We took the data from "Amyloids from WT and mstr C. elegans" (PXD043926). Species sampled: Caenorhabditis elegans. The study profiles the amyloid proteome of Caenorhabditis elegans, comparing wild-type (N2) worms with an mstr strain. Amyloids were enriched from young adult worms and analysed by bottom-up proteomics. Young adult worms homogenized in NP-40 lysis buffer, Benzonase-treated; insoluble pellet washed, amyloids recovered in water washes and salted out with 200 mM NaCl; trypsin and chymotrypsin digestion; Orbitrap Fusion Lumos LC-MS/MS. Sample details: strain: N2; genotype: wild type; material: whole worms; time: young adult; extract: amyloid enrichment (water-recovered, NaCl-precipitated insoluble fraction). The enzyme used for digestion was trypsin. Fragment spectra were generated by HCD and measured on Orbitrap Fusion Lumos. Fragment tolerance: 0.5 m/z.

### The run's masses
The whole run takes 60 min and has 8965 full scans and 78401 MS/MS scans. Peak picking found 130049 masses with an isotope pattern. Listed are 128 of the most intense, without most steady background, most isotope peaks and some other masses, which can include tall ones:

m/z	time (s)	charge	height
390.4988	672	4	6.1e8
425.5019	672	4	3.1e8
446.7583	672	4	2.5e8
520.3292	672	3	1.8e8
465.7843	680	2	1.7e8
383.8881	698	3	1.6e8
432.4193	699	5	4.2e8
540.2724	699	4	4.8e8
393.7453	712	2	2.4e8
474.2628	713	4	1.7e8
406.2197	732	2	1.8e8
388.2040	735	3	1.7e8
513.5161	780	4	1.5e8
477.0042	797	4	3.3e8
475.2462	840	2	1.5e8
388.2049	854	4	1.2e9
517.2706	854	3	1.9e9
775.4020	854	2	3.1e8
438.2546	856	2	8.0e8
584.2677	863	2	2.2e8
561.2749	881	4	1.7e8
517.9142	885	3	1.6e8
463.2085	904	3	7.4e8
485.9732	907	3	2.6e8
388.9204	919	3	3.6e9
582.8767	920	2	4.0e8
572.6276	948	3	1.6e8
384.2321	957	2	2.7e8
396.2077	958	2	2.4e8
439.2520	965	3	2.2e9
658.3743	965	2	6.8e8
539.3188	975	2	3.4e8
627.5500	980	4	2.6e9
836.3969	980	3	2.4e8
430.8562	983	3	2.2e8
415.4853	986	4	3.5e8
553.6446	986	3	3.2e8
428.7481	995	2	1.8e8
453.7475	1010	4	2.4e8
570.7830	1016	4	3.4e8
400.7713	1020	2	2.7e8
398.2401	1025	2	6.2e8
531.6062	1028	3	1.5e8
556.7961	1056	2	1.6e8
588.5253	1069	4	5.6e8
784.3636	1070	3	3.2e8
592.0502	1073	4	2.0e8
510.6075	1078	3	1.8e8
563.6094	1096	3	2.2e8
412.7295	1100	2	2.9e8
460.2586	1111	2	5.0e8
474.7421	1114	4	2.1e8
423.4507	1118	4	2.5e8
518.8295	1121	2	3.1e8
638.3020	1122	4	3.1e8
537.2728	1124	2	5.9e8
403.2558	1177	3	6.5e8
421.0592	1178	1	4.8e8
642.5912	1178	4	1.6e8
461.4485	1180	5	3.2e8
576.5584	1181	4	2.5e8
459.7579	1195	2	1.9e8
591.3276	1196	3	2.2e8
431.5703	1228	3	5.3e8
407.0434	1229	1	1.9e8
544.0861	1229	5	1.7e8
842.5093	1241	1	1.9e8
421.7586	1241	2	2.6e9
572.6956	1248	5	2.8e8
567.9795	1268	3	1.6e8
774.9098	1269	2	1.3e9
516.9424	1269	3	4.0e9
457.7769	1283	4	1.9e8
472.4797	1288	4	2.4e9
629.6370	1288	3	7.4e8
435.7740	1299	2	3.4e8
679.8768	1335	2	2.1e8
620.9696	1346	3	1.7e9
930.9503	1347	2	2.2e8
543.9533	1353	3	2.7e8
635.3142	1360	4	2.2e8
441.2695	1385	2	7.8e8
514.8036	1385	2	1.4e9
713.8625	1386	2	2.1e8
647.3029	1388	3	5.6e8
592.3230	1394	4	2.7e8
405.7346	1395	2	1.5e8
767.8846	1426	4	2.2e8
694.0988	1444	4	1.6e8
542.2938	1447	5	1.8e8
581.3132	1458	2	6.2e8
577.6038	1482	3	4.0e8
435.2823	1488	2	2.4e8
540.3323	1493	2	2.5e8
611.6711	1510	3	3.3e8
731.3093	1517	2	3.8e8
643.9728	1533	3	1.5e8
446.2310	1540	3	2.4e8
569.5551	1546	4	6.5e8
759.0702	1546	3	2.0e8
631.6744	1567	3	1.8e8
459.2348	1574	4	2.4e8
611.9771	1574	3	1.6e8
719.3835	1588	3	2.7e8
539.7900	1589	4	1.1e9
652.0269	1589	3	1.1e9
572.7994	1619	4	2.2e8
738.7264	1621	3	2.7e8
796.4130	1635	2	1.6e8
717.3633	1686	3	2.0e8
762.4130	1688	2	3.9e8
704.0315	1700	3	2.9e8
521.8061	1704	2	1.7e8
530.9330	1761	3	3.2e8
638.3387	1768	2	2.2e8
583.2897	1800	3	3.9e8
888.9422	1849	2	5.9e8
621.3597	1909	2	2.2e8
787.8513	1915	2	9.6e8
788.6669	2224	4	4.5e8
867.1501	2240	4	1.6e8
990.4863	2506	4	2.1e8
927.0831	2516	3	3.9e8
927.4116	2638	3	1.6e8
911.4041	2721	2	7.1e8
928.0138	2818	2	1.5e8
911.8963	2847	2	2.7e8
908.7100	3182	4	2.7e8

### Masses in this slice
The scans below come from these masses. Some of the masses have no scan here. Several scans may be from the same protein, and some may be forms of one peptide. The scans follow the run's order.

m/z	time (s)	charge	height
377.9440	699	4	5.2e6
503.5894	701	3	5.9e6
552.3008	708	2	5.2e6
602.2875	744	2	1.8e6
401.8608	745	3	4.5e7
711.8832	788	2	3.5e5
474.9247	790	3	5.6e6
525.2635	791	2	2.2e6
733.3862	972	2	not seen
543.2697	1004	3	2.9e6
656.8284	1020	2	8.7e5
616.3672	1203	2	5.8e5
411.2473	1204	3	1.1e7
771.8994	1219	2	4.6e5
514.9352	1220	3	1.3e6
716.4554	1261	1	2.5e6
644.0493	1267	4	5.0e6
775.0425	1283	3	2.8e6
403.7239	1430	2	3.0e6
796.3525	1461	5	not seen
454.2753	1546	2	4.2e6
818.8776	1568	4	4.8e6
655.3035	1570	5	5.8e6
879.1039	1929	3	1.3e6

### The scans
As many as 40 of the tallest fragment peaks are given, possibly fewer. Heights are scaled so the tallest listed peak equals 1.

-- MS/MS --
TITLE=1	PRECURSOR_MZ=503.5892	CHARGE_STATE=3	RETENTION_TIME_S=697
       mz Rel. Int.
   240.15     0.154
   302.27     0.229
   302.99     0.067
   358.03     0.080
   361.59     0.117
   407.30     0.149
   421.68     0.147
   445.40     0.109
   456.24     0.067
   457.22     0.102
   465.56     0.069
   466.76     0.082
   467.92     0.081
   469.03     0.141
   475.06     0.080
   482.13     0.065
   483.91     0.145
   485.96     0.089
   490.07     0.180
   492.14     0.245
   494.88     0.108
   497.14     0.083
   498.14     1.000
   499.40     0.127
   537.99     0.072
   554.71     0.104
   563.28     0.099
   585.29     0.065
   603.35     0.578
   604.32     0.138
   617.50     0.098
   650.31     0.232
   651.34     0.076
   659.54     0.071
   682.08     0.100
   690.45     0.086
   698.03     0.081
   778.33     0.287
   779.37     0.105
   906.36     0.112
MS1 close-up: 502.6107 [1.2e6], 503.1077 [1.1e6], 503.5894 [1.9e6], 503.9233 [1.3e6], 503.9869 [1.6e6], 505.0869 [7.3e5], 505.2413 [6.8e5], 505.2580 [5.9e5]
Peak assignments: 302.27 [y5++], 302.99 [b7+++], 407.30 [y3+], 465.56 [y11+++], 485.96 [y8-H2O++], 494.88 [y8++], 585.29 [y5-H2O+], 603.35 [y5+], 604.32 [y5+ iso1], 617.50 [b10++], 650.31 [b5+], 651.34 [b5+ iso1], 682.08 [b11++], 698.03 [y11++], 778.33 [b6+], 779.37 [b6+ iso1], 906.36 [b7+]
Matches:
* NSRYEQKPVMEK (prob. 0.99)

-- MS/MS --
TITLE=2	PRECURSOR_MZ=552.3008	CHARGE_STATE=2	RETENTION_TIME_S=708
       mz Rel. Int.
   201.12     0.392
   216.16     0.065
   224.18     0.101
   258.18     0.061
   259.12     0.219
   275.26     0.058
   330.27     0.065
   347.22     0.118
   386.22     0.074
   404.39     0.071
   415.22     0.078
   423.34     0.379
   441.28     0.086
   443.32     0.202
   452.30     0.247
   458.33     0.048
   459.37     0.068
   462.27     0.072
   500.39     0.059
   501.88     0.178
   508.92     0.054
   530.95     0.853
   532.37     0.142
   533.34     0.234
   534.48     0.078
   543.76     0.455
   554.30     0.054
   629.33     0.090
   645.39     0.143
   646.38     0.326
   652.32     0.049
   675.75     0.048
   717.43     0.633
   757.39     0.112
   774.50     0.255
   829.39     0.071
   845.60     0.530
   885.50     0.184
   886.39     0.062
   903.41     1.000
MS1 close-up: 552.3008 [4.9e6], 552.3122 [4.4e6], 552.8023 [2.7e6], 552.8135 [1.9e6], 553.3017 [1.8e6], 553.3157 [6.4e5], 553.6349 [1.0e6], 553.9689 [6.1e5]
Peak assignments: 201.12 [b2+], 258.18 [y2-NH3+], 275.26 [y2+], 330.27 [b3+], 386.22 [y3-H2O+], 404.39 [y3+], 441.28 [b4-H2O+], 443.32 [y7-H2O++], 452.30 [y7++], 459.37 [b4+], 501.88 [y8++], 532.37 [y4+], 543.76 [precursor-H2O++], 554.30 [b5-H2O+], 645.39 [y5+], 757.39 [y6-NH3+], 774.50 [y6+], 829.39 [b7+], 885.50 [y7-H2O+], 903.41 [y7+]
Matches:
* TVEELKEQK (prob. 0.99)

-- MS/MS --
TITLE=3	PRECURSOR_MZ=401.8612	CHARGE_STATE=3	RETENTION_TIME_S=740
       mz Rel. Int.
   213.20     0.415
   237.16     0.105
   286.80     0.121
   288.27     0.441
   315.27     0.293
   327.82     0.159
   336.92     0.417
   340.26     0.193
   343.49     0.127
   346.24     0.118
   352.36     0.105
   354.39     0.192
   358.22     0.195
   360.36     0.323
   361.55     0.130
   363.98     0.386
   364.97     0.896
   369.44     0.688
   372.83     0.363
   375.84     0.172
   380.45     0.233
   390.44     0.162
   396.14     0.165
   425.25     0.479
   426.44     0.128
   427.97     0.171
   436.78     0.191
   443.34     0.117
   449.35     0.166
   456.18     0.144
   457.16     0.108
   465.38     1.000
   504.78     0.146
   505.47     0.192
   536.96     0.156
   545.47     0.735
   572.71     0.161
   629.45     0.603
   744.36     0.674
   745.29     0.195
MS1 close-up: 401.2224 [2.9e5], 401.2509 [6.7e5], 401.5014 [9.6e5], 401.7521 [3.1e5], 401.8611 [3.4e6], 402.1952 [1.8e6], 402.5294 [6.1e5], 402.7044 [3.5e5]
Peak assignments: 213.20 [y3++], 286.80 [y4++], 288.27 [y2+], 315.27 [y5++], 363.98 [y9+++ or y6-H2O++], 372.83 [y6++], 390.44 [b7++], 396.14 [precursor-H2O+++], 425.25 [y3+], 426.44 [y3+ iso1], 436.78 [y7++], 465.38 [y8++], 545.47 [y9++], 629.45 [y5+], 744.36 [y6+], 745.29 [y6+ iso1]
Matches:
* NC(+57.02)GKDGFHLR (prob. 0.99)

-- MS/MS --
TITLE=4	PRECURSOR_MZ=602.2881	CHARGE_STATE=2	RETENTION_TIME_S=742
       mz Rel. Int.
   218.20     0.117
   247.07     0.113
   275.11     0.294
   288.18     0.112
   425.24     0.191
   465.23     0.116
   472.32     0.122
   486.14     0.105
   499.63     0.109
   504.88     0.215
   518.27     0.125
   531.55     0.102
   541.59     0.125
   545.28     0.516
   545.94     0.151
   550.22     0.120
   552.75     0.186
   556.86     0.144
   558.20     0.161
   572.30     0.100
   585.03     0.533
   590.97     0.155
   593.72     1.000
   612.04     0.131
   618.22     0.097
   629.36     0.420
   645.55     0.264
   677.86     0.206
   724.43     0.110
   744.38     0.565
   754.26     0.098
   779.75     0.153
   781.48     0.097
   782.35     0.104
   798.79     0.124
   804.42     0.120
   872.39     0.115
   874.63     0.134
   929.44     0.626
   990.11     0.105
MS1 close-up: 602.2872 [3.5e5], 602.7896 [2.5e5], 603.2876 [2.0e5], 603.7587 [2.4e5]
Same neutral mass as scan 3, in a different charge state and at about the same time. Shared peaks include scan 3's y2+, y3+, y5+, y6+, y8++ and y9++.
Peak assignments: 247.07 [a2+], 275.11 [b2+], 288.18 [y2+], 425.24 [y3+], 465.23 [y8++], 545.28 [y9++], 558.20 [b5-NH3+], 572.30 [y4+], 593.72 [precursor-H2O++], 629.36 [y5+], 744.38 [y6+], 872.39 [y7+], 929.44 [y8+]
Matches:
* NC(+57.02)GKDGFHLR (prob. 0.99)

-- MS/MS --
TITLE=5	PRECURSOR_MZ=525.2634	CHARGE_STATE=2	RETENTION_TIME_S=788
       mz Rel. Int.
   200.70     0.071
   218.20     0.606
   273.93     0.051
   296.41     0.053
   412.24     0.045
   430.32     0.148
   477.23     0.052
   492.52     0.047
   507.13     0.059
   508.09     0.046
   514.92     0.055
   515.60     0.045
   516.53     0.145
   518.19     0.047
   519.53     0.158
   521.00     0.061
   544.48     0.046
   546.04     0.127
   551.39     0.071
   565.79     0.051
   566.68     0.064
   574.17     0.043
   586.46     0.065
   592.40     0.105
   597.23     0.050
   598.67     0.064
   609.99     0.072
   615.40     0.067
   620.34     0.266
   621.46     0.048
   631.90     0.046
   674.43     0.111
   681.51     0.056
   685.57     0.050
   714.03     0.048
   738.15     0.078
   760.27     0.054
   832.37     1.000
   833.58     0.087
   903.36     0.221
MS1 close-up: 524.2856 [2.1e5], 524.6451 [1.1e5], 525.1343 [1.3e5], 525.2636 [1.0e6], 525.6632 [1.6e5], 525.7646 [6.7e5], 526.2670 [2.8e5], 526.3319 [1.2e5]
Peak assignments: 218.20 [y2+], 412.24 [y4-H2O+], 430.32 [y4+], 516.53 [precursor-H2O++], 586.46 [y6+], 592.40 [a5+], 620.34 [b5+], 621.46 [b5+ iso1], 832.37 [b7+], 903.36 [b8+]
Matches:
* FC(+57.02)RGVPDAK (prob. 0.98)

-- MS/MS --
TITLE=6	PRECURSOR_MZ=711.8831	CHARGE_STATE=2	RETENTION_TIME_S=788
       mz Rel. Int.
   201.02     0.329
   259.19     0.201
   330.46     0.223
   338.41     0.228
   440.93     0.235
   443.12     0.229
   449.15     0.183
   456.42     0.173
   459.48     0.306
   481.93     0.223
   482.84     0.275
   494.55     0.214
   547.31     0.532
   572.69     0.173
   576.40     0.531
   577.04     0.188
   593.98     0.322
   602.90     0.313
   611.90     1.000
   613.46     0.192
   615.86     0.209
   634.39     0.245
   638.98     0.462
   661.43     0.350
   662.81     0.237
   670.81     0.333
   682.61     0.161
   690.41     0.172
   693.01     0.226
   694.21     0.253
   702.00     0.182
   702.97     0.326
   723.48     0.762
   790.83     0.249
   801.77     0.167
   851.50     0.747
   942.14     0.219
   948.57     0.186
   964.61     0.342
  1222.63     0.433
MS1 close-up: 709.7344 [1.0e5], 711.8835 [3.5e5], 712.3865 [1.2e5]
Relative to scan 2, the neutral mass is about 319.16 Da heavier. Recurring here: scan 2's b2+, b3+ and b4+. Moved by the same mass, divided by the ion's charge: scan 2's y3+ to 723.48 (y5+ here), y4+ to 851.50 (y6+ here), y5+ to 964.61 (y7+ here), y7+ to 1222.63 (y9+ here), y7++ to 611.90 (y9++ here).
Peak assignments: 201.02 [b2+], 330.46 [b3+], 338.41 [y2+], 459.48 [b4+], 482.84 [y7++], 547.31 [y8++], 576.40 [y4-H2O+], 611.90 [y9++], 661.43 [y10++], 682.61 [b6-H2O+], 702.97 [precursor-H2O++], 723.48 [y5+], 851.50 [y6+], 964.61 [y7+], 1222.63 [y9+]
Matches:
* TVEELKEQKYR (prob. 0.99)

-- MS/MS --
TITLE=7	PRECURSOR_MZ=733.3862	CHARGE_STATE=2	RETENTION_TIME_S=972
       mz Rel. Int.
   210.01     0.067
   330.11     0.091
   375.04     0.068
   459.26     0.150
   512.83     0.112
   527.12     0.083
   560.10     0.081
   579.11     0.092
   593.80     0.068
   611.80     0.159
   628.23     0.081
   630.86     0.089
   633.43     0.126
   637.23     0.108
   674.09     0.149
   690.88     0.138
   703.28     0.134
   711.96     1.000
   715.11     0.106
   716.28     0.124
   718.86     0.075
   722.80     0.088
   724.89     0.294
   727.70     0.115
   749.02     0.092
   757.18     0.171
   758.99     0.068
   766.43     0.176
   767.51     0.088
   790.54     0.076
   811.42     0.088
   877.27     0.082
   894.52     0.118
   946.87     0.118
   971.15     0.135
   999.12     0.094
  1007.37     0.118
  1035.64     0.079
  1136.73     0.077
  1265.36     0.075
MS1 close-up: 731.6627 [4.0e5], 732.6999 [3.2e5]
Relative to scan 6, the neutral mass is about 43.01 Da heavier. Recurring here: that scan's b3+ and b4+. Moved by the same mass, divided by the ion's charge: scan 6's y5+ to 766.43, y6+ to 894.52, y7+ to 1007.37, y9++ to 633.43.
Peak assignments: 330.11 [b3+], 459.26 [b4+], 633.43 [y9++], 637.23 [y4+], 674.09 [y10-H2O++], 766.43 [y5+], 767.51 [y5+ iso1], 811.42 [b7-H2O+], 894.52 [y6+], 1007.37 [y7+], 1136.73 [y8+]
Matches:
* TVEELKEQK(+43.01)YR (prob. 0.80)

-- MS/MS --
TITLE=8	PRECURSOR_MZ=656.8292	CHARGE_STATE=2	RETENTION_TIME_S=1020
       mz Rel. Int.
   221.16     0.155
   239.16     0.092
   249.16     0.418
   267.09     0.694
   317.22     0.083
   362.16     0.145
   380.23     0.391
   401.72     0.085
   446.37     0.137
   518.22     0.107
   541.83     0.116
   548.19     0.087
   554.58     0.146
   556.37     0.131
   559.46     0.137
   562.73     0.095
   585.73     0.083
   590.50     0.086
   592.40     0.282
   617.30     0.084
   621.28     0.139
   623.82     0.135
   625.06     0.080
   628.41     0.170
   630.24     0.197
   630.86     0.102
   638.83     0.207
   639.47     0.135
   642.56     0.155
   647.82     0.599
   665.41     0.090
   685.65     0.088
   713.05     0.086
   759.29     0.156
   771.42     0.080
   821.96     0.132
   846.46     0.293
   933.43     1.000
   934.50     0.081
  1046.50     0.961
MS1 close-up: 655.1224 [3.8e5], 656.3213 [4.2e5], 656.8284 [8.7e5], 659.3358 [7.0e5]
Peak assignments: 239.16 [a2+], 249.16 [b2-H2O+], 267.09 [b2+], 317.22 [y3+], 362.16 [b3-H2O+], 380.23 [b3+], 446.37 [y4+], 559.46 [y5+], 592.40 [y11++], 630.24 [y6+], 647.82 [precursor-H2O++], 665.41 [b6-H2O+], 759.29 [y7+], 846.46 [y8+], 933.43 [y9+], 934.50 [y9+ iso1], 1046.50 [y10+]
Matches:
* EHLSSEALEAAR (prob. 0.99)

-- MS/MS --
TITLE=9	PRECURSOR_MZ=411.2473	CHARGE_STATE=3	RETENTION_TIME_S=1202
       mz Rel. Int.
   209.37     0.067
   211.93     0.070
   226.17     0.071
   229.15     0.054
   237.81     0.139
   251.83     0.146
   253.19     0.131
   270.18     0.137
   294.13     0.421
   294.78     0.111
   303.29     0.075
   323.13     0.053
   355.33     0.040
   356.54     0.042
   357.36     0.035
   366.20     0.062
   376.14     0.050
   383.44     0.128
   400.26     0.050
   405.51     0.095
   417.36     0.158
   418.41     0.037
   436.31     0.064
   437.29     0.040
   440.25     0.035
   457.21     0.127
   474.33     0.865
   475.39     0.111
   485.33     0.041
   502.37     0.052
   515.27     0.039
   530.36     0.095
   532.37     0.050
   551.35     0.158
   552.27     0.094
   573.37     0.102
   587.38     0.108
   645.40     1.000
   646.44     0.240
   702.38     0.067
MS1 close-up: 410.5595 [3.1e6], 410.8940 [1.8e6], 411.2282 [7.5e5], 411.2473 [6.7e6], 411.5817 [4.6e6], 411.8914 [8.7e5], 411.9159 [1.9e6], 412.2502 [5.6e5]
Peak assignments: 237.81 [y4++], 253.19 [b2-NH3+], 270.18 [b2+], 294.13 [y5++], 303.29 [y2+], 323.13 [b5++], 355.33 [a3+], 383.44 [b3+], 400.26 [y3-NH3+], 405.51 [precursor-H2O+++], 417.36 [y3+], 418.41 [y3+ iso1], 474.33 [y4+], 475.39 [y4+ iso1], 502.37 [a4+], 530.36 [b4+], 587.38 [y5+], 645.40 [b5+], 646.44 [b5+ iso1], 702.38 [y6+]
Matches:
* IRIFDLGNKR (prob. 0.99)

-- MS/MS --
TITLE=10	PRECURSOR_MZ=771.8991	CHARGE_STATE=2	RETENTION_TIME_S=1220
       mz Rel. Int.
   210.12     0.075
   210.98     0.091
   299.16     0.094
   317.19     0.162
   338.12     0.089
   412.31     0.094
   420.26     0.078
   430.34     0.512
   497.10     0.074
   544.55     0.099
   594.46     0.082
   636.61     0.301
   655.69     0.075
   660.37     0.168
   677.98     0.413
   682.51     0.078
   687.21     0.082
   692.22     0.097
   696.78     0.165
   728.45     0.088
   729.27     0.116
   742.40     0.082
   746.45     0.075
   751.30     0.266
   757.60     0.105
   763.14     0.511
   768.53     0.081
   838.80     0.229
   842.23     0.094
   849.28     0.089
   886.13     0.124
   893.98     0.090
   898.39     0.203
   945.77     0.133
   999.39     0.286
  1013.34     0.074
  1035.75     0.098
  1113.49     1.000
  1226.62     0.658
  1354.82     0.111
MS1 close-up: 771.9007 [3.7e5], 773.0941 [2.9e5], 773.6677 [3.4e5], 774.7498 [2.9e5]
Peak assignments: 299.16 [b3-H2O+], 317.19 [b3+], 338.12 [y2+], 412.31 [b4-H2O+], 430.34 [b4+], 544.55 [b5+], 636.61 [y5+], 677.98 [y11++], 728.45 [y12++], 751.30 [y6+], 763.14 [precursor-H2O++], 898.39 [y7+], 999.39 [y8+], 1035.75 [b9+], 1113.49 [y9+], 1226.62 [y10+], 1354.82 [y11+]
Matches:
* STKINTFDQVAYR (prob. 0.99)

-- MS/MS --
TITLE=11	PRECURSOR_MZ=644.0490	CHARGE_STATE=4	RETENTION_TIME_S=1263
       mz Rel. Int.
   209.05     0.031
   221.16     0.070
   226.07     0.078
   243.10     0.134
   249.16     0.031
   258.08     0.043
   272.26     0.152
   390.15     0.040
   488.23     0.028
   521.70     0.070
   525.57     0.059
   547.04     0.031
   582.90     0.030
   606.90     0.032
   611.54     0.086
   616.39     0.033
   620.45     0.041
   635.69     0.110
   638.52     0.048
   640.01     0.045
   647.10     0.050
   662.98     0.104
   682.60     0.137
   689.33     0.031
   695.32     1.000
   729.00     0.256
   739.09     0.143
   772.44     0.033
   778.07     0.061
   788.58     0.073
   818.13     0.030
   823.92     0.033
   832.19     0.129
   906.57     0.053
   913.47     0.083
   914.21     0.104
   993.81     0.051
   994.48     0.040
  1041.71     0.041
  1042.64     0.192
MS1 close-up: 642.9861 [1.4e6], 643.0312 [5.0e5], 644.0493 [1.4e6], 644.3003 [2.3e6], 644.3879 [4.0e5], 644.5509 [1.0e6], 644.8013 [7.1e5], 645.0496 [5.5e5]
Peak assignments: 226.07 [b2-NH3+], 243.10 [b2+], 272.26 [y2+], 390.15 [b3+], 488.23 [y4+], 582.90 [y10++], 616.39 [y5+], 647.10 [y11++], 662.98 [y17+++], 682.60 [y12++], 695.32 [y18+++], 729.00 [y19+++], 739.09 [y13++], 788.58 [y14++], 832.19 [y15++ or y7+], 913.47 [y16++]
Matches:
* NQFTPC(+57.02)YSVLAKDC(+57.02)GSEKSEPR (prob. 0.99)

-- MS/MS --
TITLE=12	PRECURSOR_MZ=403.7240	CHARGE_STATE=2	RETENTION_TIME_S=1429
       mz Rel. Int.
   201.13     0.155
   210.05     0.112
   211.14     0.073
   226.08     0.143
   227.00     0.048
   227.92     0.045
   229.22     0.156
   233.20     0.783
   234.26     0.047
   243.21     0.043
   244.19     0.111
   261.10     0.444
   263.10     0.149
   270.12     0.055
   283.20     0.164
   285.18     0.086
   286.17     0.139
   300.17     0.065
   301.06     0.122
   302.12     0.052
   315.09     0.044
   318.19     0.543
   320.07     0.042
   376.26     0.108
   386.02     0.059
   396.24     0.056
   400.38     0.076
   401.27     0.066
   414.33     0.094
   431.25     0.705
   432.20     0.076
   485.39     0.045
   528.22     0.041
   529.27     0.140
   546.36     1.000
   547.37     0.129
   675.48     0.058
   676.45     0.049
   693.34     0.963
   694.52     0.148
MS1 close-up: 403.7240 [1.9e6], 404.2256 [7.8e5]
Peak assignments: 233.20 [a2+], 244.19 [y2-NH3+ or b2-NH3+], 261.10 [y2+ or b2+], 300.17 [y3-H2O+], 301.06 [y3-NH3+], 318.19 [y3+], 376.26 [b3+], 414.33 [y4-NH3+], 431.25 [y4+], 432.20 [y4+ iso1], 546.36 [y5+], 547.37 [y5+ iso1], 675.48 [y6-H2O+], 693.34 [y6+], 694.52 [y6+ iso1]
Matches:
* IFDLGNK (prob. 0.99)

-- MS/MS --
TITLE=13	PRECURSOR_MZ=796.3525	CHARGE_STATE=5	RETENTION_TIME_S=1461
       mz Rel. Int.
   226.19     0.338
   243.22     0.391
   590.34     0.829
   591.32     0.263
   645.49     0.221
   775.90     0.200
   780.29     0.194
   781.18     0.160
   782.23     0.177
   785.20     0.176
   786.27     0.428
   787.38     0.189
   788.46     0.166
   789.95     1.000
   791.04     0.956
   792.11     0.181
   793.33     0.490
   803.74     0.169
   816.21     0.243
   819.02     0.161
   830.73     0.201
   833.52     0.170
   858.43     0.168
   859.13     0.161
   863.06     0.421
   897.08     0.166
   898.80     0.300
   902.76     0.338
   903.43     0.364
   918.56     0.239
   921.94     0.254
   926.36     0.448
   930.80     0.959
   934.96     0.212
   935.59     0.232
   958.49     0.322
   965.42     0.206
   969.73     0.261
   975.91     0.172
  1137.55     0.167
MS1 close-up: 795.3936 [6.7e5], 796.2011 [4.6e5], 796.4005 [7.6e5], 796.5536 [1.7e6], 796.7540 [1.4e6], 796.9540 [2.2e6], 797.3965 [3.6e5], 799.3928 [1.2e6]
Peak assignments: 226.19 [b2-NH3+], 243.22 [b2+], 590.34 [y5+], 591.32 [y5+ iso1], 645.49 [y11++], 830.73 [b20+++], 897.08 [b22+++], 918.56 [y8+], 1137.55 [y19++]
Matches:
* NQQC(+57.02)GLC(+57.02)GHYDNEKETEFYDAENQENTIPKFAK (prob. 0.85)

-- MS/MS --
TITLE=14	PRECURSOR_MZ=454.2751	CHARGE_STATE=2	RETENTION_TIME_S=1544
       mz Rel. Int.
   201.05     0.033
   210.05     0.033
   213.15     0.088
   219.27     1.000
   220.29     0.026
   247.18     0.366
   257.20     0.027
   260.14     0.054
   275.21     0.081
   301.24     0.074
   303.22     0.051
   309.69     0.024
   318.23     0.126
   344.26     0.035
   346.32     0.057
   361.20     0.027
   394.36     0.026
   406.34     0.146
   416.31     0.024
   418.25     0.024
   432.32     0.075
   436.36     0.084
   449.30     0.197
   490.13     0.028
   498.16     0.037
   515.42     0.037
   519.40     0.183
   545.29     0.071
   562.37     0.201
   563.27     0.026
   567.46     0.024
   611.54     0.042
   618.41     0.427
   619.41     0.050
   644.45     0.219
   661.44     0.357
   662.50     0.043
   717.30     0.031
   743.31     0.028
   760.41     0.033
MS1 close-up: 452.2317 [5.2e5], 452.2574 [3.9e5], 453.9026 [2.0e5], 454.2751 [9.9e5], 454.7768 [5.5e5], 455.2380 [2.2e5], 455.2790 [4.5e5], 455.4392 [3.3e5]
Peak assignments: 219.27 [a2+], 247.18 [b2+], 301.24 [y2-NH3+], 318.23 [y2+ or a3+], 346.32 [b3+], 432.32 [y3-NH3+], 449.30 [y3+], 545.29 [y4-NH3+], 562.37 [y4+], 563.27 [y4+ iso1], 644.45 [y5-NH3+], 661.44 [y5+], 662.50 [y5+ iso1], 760.41 [y6+]
Matches:
* FVVLMK(+43.01)K (prob. 0.90)

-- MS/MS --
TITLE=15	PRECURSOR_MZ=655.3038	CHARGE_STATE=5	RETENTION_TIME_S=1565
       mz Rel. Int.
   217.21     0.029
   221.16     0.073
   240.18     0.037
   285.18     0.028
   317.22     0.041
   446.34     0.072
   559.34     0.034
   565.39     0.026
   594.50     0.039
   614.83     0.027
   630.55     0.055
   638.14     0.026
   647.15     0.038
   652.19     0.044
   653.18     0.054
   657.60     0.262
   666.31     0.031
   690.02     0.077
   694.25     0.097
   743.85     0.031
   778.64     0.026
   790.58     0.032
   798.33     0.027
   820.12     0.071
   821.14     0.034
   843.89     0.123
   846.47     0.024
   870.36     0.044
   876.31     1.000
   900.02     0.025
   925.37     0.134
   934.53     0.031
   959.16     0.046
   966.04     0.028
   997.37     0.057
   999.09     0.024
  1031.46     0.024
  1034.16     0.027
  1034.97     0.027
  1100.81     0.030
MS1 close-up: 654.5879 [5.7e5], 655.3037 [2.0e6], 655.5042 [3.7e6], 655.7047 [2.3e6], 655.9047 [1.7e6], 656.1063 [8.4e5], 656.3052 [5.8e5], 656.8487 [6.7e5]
Against scan 8, this peptide measures about 1959.84 Da heavier. The peaks in common include scan 8's y3+, y4+, y5+, y6+ and y8+.
Peak assignments: 285.18 [b3+], 317.22 [y3+], 446.34 [y4+], 559.34 [y5+], 630.55 [y6+], 846.47 [y8+], 900.02 [y16++]
Matches:
* ANVDTFPAC(+57.02)VHMMSNEREHLSSEALEAAR (prob. 0.90)

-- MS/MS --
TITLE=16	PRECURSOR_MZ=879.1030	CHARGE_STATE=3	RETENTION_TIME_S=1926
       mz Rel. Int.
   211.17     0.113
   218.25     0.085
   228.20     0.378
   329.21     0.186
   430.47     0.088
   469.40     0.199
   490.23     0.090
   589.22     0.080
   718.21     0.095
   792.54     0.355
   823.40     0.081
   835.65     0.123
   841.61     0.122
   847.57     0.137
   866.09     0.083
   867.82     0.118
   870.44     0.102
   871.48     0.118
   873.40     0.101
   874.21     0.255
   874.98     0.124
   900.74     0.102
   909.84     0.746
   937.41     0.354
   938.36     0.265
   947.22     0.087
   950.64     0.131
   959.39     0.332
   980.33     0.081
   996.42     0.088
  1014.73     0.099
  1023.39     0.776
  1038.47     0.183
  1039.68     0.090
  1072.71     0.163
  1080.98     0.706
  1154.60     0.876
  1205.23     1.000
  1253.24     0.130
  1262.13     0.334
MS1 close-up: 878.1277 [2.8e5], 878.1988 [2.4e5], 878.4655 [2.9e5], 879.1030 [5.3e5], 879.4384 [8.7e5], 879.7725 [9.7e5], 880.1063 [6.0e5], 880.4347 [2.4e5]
Peak assignments: 211.17 [b2-NH3+], 218.25 [y2+], 228.20 [b2+], 329.21 [b3+], 430.47 [y4+], 469.40 [y8++], 792.54 [y13++], 823.40 [y7-NH3+], 841.61 [y21+++ or b14-NH3++], 871.48 [b8-H2O+], 873.40 [precursor-H2O+++], 874.21 [y14++], 909.84 [y15++], 937.41 [y8+], 938.36 [y8+ iso1], 959.39 [y16++], 1023.39 [y17++], 1038.47 [y9+], 1080.98 [y18++]
Matches:
* INTFDQVAYRNQFTPC(+57.02)YSVLAK (prob. 0.99)

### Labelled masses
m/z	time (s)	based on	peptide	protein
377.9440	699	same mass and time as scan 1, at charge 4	NSRYEQKPVMEK	vit-6
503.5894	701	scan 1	NSRYEQKPVMEK	vit-6
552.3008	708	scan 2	TVEELKEQK	vit-6
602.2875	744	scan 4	NC(+57.02)GKDGFHLR	rpl-10L
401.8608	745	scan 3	NC(+57.02)GKDGFHLR	rpl-10L
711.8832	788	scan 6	TVEELKEQKYR	vit-6
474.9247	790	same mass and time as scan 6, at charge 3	TVEELKEQKYR	vit-6
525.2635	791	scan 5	FC(+57.02)RGVPDAK	rpl-10L
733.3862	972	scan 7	TVEELKEQK(+43.01)YR (uncertain)	vit-6, if the peptide is right
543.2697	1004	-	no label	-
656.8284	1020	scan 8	EHLSSEALEAAR	rpl-10L
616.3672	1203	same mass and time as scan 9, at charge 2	IRIFDLGNKR	rpl-10L
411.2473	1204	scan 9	IRIFDLGNKR	rpl-10L
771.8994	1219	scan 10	STKINTFDQVAYR	vit-6
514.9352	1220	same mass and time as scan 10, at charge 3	STKINTFDQVAYR	vit-6
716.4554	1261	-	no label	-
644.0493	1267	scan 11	NQFTPC(+57.02)YSVLAKDC(+57.02)GSEKSEPR	vit-6
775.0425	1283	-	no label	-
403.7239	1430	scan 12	IFDLGNK	rpl-10L
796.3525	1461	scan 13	NQQC(+57.02)GLC(+57.02)GHYDNEKETEFYDAENQENTIPKFAK	vit-6
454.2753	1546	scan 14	FVVLMK(+43.01)K	vit-6
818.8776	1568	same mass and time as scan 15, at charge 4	ANVDTFPAC(+57.02)VHMMSNEREHLSSEALEAAR	rpl-10L
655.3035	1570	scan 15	ANVDTFPAC(+57.02)VHMMSNEREHLSSEALEAAR	rpl-10L
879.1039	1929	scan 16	INTFDQVAYRNQFTPC(+57.02)YSVLAK	vit-6

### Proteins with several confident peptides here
- Scans 1, 2, 6, 10, 11, 13, 14 and 16: 8 peptides of Vitellogenin-6 (vit-6, P18948). These scans cover residues 1162-1172, 1320-1331, 1346-1387 and 1473-1505 of its 1651 residues. Scan 7 may belong here too.
- Scans 3, 4, 5, 8, 9, 12 and 15: 6 peptides of Large ribosomal subunit protein uL16 (rpl-10L, Q09533). These scans cover residues 22-69 and 79-88 of its 214 residues.